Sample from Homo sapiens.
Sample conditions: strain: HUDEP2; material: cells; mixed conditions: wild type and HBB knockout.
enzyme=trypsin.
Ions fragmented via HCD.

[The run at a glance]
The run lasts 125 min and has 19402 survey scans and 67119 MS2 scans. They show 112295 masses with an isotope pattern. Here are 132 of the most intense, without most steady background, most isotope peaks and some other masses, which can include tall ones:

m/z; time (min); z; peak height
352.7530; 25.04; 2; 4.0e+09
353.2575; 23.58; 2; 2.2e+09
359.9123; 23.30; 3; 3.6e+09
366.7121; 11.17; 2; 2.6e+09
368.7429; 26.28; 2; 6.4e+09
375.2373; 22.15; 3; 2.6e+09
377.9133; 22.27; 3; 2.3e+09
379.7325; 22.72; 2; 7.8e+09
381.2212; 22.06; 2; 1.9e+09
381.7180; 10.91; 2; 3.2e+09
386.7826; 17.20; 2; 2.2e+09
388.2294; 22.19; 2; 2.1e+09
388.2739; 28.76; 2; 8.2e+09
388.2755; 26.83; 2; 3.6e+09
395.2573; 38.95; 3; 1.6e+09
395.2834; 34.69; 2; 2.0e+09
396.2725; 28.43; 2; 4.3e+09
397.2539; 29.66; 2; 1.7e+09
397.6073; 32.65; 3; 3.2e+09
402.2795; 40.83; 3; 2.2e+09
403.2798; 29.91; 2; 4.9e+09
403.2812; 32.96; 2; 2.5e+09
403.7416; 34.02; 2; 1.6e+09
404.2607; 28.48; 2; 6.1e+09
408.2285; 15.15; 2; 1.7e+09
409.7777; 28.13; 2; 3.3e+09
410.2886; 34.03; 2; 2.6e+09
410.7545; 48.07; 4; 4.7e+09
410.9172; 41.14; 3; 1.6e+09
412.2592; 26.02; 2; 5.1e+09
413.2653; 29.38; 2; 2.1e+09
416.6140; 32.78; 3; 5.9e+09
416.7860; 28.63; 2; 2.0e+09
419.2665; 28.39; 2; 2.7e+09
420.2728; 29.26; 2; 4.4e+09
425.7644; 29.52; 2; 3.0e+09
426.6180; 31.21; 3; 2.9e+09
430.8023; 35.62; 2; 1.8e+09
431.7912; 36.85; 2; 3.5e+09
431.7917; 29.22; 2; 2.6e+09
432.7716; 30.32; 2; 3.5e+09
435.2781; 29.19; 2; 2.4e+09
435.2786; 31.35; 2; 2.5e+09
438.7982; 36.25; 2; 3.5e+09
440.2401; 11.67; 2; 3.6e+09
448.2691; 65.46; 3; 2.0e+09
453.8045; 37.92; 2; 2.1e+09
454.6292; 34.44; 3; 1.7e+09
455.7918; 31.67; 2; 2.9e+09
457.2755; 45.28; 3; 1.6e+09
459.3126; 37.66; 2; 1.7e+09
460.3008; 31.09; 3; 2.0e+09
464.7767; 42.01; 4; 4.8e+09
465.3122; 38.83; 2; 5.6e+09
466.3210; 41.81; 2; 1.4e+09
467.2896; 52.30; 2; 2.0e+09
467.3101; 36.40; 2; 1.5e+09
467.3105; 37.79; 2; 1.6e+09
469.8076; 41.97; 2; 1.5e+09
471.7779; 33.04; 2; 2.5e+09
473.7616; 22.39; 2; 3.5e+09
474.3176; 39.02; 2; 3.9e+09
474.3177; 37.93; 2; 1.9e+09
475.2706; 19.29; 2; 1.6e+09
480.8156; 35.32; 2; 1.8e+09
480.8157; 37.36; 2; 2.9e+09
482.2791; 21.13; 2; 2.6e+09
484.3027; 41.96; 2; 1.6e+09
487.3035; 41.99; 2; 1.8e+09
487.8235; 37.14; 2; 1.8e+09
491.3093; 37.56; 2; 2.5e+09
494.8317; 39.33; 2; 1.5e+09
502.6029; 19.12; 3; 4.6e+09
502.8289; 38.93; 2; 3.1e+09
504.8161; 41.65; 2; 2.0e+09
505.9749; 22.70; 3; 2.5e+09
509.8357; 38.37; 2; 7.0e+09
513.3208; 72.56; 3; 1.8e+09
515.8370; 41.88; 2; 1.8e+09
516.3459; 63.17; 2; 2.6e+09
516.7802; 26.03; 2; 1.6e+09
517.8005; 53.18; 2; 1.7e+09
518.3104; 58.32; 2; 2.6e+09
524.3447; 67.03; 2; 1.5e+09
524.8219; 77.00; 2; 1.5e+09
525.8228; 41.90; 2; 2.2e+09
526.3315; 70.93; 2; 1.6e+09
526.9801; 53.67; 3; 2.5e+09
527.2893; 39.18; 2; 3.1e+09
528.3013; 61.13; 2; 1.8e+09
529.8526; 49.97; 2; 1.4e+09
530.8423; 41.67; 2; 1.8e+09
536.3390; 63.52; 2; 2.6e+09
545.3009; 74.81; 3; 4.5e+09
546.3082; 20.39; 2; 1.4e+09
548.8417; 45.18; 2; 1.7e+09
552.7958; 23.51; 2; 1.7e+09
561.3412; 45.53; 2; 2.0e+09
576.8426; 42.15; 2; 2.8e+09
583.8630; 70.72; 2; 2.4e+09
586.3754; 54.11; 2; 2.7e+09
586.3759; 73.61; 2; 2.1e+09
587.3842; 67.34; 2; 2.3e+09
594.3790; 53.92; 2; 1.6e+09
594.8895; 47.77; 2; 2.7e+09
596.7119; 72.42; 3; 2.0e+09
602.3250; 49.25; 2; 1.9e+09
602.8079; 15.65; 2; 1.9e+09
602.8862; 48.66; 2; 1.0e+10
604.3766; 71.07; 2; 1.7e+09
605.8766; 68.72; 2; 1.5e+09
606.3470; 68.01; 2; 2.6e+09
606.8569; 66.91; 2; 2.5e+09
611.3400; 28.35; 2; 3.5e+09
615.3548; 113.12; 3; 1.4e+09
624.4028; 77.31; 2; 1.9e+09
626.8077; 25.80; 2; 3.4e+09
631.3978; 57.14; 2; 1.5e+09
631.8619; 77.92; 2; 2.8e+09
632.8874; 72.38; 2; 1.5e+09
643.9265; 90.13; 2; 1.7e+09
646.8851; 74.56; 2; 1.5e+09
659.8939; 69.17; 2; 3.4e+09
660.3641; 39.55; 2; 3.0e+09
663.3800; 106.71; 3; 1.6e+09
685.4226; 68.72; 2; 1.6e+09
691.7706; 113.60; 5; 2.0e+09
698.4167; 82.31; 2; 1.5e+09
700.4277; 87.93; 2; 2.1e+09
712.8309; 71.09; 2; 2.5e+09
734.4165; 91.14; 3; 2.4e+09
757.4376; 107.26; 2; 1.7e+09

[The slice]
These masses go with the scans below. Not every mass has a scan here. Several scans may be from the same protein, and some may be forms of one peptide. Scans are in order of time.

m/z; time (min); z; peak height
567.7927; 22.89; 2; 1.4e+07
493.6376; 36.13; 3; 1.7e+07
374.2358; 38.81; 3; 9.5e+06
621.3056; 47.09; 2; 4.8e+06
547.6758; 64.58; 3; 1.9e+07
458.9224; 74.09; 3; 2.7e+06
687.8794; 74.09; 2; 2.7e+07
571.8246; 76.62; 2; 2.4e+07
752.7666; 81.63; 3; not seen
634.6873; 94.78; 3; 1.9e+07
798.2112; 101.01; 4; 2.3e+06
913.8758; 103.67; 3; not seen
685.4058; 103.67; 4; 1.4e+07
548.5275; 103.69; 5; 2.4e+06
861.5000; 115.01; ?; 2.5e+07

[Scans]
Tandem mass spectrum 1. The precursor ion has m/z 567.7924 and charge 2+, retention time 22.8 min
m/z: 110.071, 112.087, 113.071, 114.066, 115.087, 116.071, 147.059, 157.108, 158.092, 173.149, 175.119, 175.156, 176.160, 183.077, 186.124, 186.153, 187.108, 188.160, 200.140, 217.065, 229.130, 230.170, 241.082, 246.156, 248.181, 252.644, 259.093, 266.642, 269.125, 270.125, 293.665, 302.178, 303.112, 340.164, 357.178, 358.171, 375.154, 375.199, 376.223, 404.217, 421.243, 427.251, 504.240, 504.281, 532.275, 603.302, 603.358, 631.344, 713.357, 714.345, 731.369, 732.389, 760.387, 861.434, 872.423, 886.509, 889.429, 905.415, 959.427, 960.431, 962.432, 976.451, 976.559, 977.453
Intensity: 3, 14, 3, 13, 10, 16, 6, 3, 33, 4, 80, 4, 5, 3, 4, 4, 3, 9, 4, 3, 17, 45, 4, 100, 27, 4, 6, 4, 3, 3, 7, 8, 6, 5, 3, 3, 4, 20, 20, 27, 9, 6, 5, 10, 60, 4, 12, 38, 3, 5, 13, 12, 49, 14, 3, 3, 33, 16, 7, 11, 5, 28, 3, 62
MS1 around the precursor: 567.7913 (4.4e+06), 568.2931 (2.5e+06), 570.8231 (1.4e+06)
Plausible peptides:
* [+229.1629]-C[+71.0371]QVEEAR	fairly confident
Source protein: Structural maintenance of chromosomes flexible hinge domain-containing protein 1 (SMCHD1, A6NHR9)
Explained peaks:
mz,ion
175.119,y1
246.156,y2
375.199,y3
504.240,y4
731.369,y6
404.217,b1
532.275,b2
631.344,b3
760.387,b4
889.429,b5
157.108,y1-H2O
158.092,y1-NH3
229.130,y2-NH3
358.171,y3-NH3
713.357,y6-H2O
714.345,y6-NH3
376.223,a1
504.281,a2
732.389,a4
861.434,a5
241.082,int. EE-H2O
259.093,int. EE
357.178,int. QVE
112.087,immonium R-NH3
230.170,intact tag

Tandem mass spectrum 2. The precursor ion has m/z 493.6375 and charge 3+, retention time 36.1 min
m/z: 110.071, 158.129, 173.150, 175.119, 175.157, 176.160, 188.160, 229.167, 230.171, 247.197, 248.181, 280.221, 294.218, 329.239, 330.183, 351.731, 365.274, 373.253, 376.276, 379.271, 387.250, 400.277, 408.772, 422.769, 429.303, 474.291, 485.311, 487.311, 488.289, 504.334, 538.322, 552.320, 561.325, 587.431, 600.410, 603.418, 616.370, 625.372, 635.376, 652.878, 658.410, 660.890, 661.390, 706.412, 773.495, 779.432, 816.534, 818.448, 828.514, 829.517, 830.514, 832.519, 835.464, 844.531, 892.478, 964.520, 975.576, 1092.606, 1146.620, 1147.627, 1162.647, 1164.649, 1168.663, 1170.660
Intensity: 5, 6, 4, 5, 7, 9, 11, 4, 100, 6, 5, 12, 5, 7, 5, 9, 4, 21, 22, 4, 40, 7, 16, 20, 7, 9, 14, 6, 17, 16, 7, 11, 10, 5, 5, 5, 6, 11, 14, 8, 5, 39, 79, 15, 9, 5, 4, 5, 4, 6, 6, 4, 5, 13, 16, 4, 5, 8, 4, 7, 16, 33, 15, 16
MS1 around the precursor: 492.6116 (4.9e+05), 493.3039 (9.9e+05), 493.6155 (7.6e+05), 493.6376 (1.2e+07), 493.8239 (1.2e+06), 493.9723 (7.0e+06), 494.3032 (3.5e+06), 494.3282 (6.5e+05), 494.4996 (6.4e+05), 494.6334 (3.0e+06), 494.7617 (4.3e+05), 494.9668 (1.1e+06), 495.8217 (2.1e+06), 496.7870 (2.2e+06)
Plausible peptides:
* (+229.16)-K(+229.16)GEAMQK(+229.16)	confident
Source protein: Structural maintenance of chromosomes flexible hinge domain-containing protein 1 (SMCHD1, A6NHR9)
Explained peaks:
mz,ion
376.276,y1
504.334,y2
635.376,y3
706.412,y4
892.478,y6
587.431,b1
294.218,b1++
773.495,b3
387.250,b3++
844.531,b4
422.769,b4++
975.576,b5
488.289,b5++
552.320,b6++
487.311,y2-NH3
816.534,a4
230.171,intact tag

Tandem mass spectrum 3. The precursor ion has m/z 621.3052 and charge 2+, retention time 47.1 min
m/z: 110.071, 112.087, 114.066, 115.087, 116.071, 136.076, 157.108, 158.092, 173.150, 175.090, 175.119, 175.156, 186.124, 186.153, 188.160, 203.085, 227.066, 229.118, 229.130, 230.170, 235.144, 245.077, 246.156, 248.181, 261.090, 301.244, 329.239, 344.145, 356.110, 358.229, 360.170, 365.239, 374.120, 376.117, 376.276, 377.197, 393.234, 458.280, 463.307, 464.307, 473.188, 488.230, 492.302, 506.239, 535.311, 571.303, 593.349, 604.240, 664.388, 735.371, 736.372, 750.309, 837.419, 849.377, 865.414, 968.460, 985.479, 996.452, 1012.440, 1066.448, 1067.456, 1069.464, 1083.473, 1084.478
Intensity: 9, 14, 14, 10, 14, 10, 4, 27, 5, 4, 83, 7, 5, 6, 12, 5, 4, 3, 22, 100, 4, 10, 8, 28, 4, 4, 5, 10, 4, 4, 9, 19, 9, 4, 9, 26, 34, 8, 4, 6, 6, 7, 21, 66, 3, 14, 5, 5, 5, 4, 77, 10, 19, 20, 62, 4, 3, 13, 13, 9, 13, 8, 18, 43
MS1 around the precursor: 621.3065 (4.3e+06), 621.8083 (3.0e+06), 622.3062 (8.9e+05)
Plausible peptides:
* (+229.16)-YVEDEMAR	confident
Source protein: Structural maintenance of chromosomes flexible hinge domain-containing protein 1 (SMCHD1, A6NHR9)
Explained peaks:
mz,ion
175.119,y1
246.156,y2
377.197,y3
506.239,y4
750.309,y6
849.377,y7
393.234,b1
492.302,b2
736.372,b4
865.414,b5
996.452,b6
157.108,y1-H2O
158.092,y1-NH3
229.130,y2-NH3
360.170,y3-NH3
488.230,y4-H2O
604.240,y5-NH3
365.239,a1
464.307,a2
593.349,a3
837.419,a5
968.460,a6
175.090,int. MA-CO
203.085,int. MA
227.066,int. ED-H2O
229.118,int. VE
245.077,int. ED
261.090,int. EM
344.145,int. VED
356.110,int. EDE-H2O
374.120,int. EDE
376.117,int. DEM
473.188,int. VEDE
112.087,immonium R-NH3
136.076,immonium Y
230.170,intact tag

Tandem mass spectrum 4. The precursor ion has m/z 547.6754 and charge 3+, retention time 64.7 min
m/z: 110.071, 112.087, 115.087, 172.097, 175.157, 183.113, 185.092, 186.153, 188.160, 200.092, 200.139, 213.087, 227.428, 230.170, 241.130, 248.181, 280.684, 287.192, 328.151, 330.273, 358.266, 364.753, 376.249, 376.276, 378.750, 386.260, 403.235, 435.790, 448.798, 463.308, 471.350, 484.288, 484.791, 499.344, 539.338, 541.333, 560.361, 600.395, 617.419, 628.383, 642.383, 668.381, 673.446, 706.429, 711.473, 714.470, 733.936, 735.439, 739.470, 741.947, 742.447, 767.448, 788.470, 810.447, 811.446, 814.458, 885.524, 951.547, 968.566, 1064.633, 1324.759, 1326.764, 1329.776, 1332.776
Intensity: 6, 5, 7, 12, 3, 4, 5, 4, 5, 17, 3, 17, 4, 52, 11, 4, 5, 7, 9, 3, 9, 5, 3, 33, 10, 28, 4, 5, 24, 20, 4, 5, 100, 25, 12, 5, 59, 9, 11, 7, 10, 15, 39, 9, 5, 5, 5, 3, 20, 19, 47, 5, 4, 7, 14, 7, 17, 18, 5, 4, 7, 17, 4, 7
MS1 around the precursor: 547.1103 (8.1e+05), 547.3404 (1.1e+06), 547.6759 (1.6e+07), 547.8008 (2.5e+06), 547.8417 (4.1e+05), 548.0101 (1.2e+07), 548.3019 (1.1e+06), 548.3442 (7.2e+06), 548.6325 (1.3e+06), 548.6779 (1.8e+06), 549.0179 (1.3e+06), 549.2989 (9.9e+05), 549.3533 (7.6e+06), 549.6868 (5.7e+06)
Plausible peptides:
* (+229.16)-GVITRPDLPSK(+229.16)	confident
Source protein: Structural maintenance of chromosomes flexible hinge domain-containing protein 1 (SMCHD1, A6NHR9)
Explained peaks:
mz,ion
376.276,y1
463.308,y2
560.361,y3
280.684,y3++
673.446,y4
788.470,y5
885.524,y6
628.383,y9++
287.192,b1
386.260,b2
499.344,b3
600.395,b4
378.750,b5++
968.566,b7
484.791,b7++
541.333,b8++
739.470,b5-NH3
951.547,b7-NH3
1064.633,b8-NH3
358.266,a2
471.350,a3
185.092,int. PS
213.087,int. PD
112.087,immonium R-NH3
230.170,intact tag

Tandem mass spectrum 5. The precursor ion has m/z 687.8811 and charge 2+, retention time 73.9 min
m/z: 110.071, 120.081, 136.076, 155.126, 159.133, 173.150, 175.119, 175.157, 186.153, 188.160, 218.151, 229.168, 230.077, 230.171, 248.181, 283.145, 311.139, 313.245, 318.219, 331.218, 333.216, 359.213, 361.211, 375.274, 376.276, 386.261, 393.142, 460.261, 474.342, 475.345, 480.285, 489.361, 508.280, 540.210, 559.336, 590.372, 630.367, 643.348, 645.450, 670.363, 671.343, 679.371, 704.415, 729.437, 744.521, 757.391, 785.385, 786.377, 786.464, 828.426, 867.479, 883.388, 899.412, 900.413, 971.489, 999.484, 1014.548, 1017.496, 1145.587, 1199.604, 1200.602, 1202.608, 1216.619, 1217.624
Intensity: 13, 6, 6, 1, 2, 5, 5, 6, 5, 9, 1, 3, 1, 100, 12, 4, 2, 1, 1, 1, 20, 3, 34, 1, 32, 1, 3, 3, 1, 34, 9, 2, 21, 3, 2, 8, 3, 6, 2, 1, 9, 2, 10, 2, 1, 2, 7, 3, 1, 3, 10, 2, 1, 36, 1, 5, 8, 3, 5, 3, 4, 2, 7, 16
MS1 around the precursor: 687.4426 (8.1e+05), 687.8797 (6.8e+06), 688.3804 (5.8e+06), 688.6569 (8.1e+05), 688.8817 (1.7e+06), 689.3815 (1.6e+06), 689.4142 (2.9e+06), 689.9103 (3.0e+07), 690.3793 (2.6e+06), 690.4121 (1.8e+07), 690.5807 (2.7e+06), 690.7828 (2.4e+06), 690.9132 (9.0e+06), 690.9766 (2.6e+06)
Plausible peptides:
* (+229.16)-MFYNDVK(+229.16)	confident
Source protein: Structural maintenance of chromosomes flexible hinge domain-containing protein 1 (SMCHD1, A6NHR9)
Explained peaks:
mz,ion
376.276,y1
475.345,y2
590.372,y3
704.415,y4
867.479,y5
1014.548,y6
361.211,b1
508.280,b2
671.343,b3
785.385,b4
900.413,b5
999.484,b6
883.388,b5-NH3
333.216,a1
480.285,a2
643.348,a3
757.391,a4
971.489,a6
679.371,precursor-NH3++
230.077,int. ND
283.145,int. FY-CO
311.139,int. FY
393.142,int. YND
540.210,int. FYND
120.081,immonium F
136.076,immonium Y
230.171,intact tag

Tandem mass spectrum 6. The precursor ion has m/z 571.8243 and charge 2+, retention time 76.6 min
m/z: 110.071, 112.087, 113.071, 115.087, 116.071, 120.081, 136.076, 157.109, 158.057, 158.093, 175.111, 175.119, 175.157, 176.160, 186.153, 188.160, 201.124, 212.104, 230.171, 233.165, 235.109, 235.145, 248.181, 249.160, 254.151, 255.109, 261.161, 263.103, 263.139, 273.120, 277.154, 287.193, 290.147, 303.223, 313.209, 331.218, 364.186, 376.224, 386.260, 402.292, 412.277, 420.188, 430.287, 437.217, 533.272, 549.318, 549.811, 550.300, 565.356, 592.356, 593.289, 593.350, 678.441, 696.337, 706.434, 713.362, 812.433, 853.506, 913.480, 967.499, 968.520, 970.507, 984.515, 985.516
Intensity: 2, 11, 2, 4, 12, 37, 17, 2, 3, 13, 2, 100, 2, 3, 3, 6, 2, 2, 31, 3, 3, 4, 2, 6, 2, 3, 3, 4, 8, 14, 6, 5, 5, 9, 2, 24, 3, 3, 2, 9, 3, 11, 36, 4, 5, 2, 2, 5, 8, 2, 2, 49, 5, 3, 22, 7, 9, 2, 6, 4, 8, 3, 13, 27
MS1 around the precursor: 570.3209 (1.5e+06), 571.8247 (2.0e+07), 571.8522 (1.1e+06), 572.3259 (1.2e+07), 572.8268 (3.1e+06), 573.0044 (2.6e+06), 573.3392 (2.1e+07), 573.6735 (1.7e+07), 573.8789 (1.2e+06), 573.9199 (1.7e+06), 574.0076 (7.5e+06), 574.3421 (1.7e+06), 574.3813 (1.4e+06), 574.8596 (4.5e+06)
Plausible peptides:
* (+229.16)-TVYLFDR	confident
Source protein: Structural maintenance of chromosomes flexible hinge domain-containing protein 1 (SMCHD1, A6NHR9)
Explained peaks:
mz,ion
175.119,y1
290.147,y2
437.217,y3
550.300,y4
713.362,y5
812.433,y6
331.218,b1
430.287,b2
593.350,b3
706.434,b4
853.506,b5
157.109,y1-H2O
158.093,y1-NH3
273.120,y2-NH3
420.188,y3-NH3
533.272,y4-NH3
696.337,y5-NH3
412.277,b2-H2O
303.223,a1
402.292,a2
565.356,a3
678.441,a4
233.165,int. LF-CO
235.109,int. FD-CO
235.145,int. VY-CO
249.160,int. YL-CO
261.161,int. LF
263.103,int. FD
263.139,int. VY
277.154,int. YL
376.224,int. VYL
112.087,immonium R-NH3
120.081,immonium F
136.076,immonium Y
230.171,intact tag

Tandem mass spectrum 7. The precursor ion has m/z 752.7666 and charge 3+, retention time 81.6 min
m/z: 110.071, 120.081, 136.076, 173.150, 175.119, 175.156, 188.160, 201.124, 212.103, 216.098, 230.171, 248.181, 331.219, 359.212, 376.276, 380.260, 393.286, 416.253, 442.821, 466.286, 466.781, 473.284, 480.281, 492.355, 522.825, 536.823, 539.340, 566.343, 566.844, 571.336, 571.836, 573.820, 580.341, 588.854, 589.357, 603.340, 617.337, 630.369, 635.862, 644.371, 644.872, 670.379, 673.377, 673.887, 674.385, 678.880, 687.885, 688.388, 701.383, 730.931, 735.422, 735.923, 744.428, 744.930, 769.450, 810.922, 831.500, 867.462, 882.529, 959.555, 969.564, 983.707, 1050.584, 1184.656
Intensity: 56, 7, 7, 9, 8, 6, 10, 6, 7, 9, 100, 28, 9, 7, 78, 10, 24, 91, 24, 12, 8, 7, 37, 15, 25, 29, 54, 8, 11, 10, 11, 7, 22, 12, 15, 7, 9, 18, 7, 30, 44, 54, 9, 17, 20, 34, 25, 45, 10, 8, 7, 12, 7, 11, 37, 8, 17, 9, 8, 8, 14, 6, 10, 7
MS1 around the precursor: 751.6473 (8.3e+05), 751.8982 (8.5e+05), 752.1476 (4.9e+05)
Plausible peptides:
* (+229.16)-EK(+229.16)DQLSQSIVMYK(+229.16)	confident
Source protein: Structural maintenance of chromosomes flexible hinge domain-containing protein 1 (SMCHD1, A6NHR9)
Explained peaks:
mz,ion
376.276,y1
539.340,y2
670.379,y3
769.450,y4
882.529,y5
969.564,y6
1184.656,y8
359.212,b1
831.500,b3
416.253,b3++
959.555,b4
480.281,b4++
536.823,b5++
580.341,b6++
644.371,b7++
687.885,b8++
744.428,b9++
571.336,b6-H2O++
635.862,b7-NH3++
678.880,b8-H2O++
735.422,b9-H2O++
331.219,a1
201.124,int. LS
216.098,int. SQ
136.076,immonium Y
230.171,intact tag
571.836,b6-H2O++ isotope
644.872,b7++ isotope
735.923,b9-H2O++ isotope
744.930,b9++ isotope

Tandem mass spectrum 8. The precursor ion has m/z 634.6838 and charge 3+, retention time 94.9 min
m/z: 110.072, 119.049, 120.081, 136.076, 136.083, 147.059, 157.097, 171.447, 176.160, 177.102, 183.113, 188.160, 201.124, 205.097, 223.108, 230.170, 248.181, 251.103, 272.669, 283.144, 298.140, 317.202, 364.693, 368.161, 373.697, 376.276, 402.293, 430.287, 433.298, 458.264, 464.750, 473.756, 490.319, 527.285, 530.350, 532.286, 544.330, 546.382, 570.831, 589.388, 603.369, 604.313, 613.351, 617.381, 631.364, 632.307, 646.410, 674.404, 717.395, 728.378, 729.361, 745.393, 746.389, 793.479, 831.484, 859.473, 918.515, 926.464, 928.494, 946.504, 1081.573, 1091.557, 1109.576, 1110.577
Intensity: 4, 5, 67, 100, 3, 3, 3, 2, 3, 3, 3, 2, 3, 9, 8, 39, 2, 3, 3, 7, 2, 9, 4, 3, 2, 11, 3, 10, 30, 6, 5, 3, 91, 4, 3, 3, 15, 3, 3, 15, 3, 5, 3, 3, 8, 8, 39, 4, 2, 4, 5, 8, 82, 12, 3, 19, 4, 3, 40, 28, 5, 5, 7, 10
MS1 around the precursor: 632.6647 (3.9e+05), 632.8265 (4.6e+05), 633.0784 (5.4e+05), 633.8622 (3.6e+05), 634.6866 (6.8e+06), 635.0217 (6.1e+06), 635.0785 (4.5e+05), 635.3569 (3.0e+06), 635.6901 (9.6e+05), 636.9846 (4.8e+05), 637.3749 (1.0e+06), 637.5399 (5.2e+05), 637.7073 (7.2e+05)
Plausible peptides:
* (+229.16)-SLNSDISYFGVGGK(+229.16)	confident
Source protein: Structural maintenance of chromosomes flexible hinge domain-containing protein 1 (SMCHD1, A6NHR9)
Explained peaks:
mz,ion
376.276,y1
433.298,y2
490.319,y3
589.388,y4
646.410,y5
793.479,y6
317.202,b1
430.287,b2
544.330,b3
631.364,b4
746.389,b5
859.473,b6
946.504,b7
1109.576,b8
613.351,b4-H2O
728.378,b5-H2O
729.361,b5-NH3
928.494,b7-H2O
1091.557,b8-H2O
402.293,a2
603.369,a4
831.484,a6
918.515,a7
1081.573,a8
157.097,int. GV
177.102,int. FG-CO
183.113,int. IS-H2O
201.124,int. IS
205.097,int. FG
223.108,int. SY-CO
251.103,int. SY
368.161,int. YFG
120.081,immonium F
136.076,immonium Y
230.170,intact tag

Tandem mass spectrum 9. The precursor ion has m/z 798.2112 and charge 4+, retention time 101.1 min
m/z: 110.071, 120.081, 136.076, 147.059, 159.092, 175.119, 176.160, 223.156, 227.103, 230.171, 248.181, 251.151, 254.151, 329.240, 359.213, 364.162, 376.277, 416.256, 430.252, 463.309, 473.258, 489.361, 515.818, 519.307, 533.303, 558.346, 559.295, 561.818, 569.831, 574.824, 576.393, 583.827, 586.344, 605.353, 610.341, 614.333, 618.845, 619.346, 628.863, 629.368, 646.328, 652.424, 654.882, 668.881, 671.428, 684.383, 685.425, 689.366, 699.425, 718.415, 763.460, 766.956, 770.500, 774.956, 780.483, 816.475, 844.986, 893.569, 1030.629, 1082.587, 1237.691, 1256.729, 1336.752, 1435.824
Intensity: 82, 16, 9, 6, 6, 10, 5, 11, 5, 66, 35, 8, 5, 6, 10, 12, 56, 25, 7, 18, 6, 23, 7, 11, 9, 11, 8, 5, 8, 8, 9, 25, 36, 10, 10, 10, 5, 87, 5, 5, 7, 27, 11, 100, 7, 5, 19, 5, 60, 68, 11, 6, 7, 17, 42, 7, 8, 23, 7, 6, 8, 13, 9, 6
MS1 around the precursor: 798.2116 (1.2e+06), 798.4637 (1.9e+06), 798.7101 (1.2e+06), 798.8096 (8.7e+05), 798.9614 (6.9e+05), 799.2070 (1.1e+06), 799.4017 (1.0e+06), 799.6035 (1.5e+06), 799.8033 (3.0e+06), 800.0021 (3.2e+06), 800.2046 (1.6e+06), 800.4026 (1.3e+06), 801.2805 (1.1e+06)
Plausible peptides:
* (+229.16)-EK(+229.16)DSFTAVVITGVQPEHIQYLK(+229.16)	confident
Source protein: Structural maintenance of chromosomes flexible hinge domain-containing protein 1 (SMCHD1, A6NHR9)
Explained peaks:
mz,ion
376.277,y1
489.361,y2
652.424,y3
780.483,y4
893.569,y5
1030.629,y6
515.818,y6++
1256.729,y8
628.863,y8++
359.213,b1
416.256,b3++
533.303,b5++
583.827,b6++
1237.691,b7
619.346,b7++
1336.752,b8
668.881,b8++
1435.824,b9
718.415,b9++
774.956,b10++
763.460,y4-NH3
684.383,y9-NH3++
574.824,b6-H2O++
610.341,b7-H2O++
816.475,b11-H2O++
844.986,b12-H2O++
223.156,int. HI-CO
227.103,int. PE
251.151,int. HI
364.162,int. PEH
110.071,immonium H
120.081,immonium F
136.076,immonium Y
230.171,intact tag
629.368,y8++ isotope

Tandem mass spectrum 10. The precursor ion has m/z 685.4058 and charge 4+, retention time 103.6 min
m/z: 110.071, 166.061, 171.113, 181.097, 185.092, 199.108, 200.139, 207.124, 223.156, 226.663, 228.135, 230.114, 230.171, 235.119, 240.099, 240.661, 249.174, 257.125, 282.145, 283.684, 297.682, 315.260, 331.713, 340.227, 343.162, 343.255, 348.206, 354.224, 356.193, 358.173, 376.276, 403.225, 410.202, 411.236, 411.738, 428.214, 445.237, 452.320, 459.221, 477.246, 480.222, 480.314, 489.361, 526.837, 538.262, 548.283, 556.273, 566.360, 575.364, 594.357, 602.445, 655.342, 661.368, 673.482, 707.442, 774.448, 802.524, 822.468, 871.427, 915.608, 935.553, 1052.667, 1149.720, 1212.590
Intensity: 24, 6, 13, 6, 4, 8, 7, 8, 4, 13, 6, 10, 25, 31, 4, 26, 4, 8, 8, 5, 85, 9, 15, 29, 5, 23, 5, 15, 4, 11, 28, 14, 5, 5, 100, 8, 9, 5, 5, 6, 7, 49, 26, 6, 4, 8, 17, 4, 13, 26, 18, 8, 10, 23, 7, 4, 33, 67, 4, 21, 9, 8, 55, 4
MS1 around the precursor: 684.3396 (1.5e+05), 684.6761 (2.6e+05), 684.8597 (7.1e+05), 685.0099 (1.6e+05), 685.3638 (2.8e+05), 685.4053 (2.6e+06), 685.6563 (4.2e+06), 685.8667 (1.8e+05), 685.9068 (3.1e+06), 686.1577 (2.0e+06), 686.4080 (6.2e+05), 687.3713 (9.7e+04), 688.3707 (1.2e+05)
Plausible peptides:
* (+229.16)-IHNIDIPTTQQVPHIEALLK(+229.16)	confident
Source protein: Structural maintenance of chromosomes flexible hinge domain-containing protein 1 (SMCHD1, A6NHR9)
Explained peaks:
mz,ion
376.276,y1
489.361,y2
602.445,y3
673.482,y4
802.524,y5
915.608,y6
1052.667,y7
526.837,y7++
1149.720,y8
575.364,y8++
343.255,b1
480.314,b2
240.661,b2++
594.357,b3
297.682,b3++
707.442,b4
354.224,b4++
822.468,b5
411.738,b5++
935.553,b6
403.225,b5-NH3++
315.260,a1
452.320,a2
566.360,a3
171.113,int. PT-CO
181.097,int. PT-H2O
199.108,int. PT
200.139,int. NI-CO
207.124,int. PH-CO
228.135,int. NI
230.114,int. TQ
235.119,int. PH
257.125,int. QQ
343.162,int. NID
348.206,int. PHI
356.193,int. QQV
358.173,int. TQQ
428.214,int. PTTQ
459.221,int. TTQQ
477.246,int. PHIE
480.222,int. HNID
548.283,int. PHIEA
556.273,int. PTTQQ
655.342,int. PTTQQV
661.368,int. PHIEAL
110.071,immonium H
230.171,intact tag

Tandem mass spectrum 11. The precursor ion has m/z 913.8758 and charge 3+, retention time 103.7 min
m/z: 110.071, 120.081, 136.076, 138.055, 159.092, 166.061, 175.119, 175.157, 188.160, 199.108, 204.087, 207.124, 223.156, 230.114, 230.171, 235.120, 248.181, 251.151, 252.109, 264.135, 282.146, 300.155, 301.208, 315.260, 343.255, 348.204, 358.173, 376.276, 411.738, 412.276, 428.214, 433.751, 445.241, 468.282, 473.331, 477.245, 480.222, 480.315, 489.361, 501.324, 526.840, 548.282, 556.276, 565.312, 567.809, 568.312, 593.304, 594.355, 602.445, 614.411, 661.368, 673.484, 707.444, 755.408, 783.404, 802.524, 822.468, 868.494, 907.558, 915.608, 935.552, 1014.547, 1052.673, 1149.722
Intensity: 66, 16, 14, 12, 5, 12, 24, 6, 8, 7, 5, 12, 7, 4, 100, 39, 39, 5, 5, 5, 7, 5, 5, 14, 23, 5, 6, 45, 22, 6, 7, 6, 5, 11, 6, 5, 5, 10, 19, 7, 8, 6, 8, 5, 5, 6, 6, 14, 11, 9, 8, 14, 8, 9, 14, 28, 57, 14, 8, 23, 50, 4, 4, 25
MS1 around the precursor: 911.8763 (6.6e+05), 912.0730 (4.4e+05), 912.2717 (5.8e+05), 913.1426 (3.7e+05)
Plausible peptides:
* (+229.16)-IHNIDIPTTQQVPHIEALLK(+229.16) selected as M+1	confident
Source protein: Structural maintenance of chromosomes flexible hinge domain-containing protein 1 (SMCHD1, A6NHR9)
Explained peaks:
mz,ion
376.276,y1
489.361,y2
602.445,y3
673.484,y4
802.524,y5
915.608,y6
1052.673,y7
526.840,y7++
1149.722,y8
343.255,b1
480.315,b2
594.355,b3
707.444,b4
822.468,b5
411.738,b5++
935.552,b6
468.282,b6++
315.260,a1
907.558,a6
199.108,int. PT
207.124,int. PH-CO
223.156,int. HI-CO
230.114,int. TQ
235.120,int. PH
251.151,int. HI
252.109,int. HN
282.146,int. PTT-H2O
300.155,int. PTT
348.204,int. PHI
358.173,int. TQQ
428.214,int. PTTQ
477.245,int. PHIE
480.222,int. HNID
548.282,int. PHIEA
556.276,int. PTTQQ
661.368,int. PHIEAL
110.071,immonium H
230.171,intact tag

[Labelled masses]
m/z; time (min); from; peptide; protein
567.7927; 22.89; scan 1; [+229.1629]-C[+71.0371]QVEEAR; SMCHD1
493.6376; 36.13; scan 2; (+229.16)-K(+229.16)GEAMQK(+229.16); SMCHD1
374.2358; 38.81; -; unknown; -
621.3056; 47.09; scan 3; (+229.16)-YVEDEMAR; SMCHD1
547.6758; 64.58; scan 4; (+229.16)-GVITRPDLPSK(+229.16); SMCHD1
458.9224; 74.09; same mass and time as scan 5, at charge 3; (+229.16)-MFYNDVK(+229.16); SMCHD1
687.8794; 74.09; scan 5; (+229.16)-MFYNDVK(+229.16); SMCHD1
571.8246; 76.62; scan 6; (+229.16)-TVYLFDR; SMCHD1
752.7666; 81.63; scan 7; (+229.16)-EK(+229.16)DQLSQSIVMYK(+229.16); SMCHD1
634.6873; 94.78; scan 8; (+229.16)-SLNSDISYFGVGGK(+229.16); SMCHD1
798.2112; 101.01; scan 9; (+229.16)-EK(+229.16)DSFTAVVITGVQPEHIQYLK(+229.16); SMCHD1
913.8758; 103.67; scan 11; (+229.16)-IHNIDIPTTQQVPHIEALLK(+229.16) selected as M+1; SMCHD1
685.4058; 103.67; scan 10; (+229.16)-IHNIDIPTTQQVPHIEALLK(+229.16); SMCHD1
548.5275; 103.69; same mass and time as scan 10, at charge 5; (+229.16)-IHNIDIPTTQQVPHIEALLK(+229.16); SMCHD1
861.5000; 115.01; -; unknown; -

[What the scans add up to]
- Scans 1, 2, 3, 4, 5, 6, 7, 8, 9, 10 and 11: 10 peptides of Structural maintenance of chromosomes flexible hinge domain-containing protein 1 (SMCHD1, A6NHR9). These scans cover residues 27-33, 227-240, 315-336, 581-591, 681-688, 726-732, 1612-1618, 1629-1641, 1656-1662 and 1674-1693 of its 2005 residues.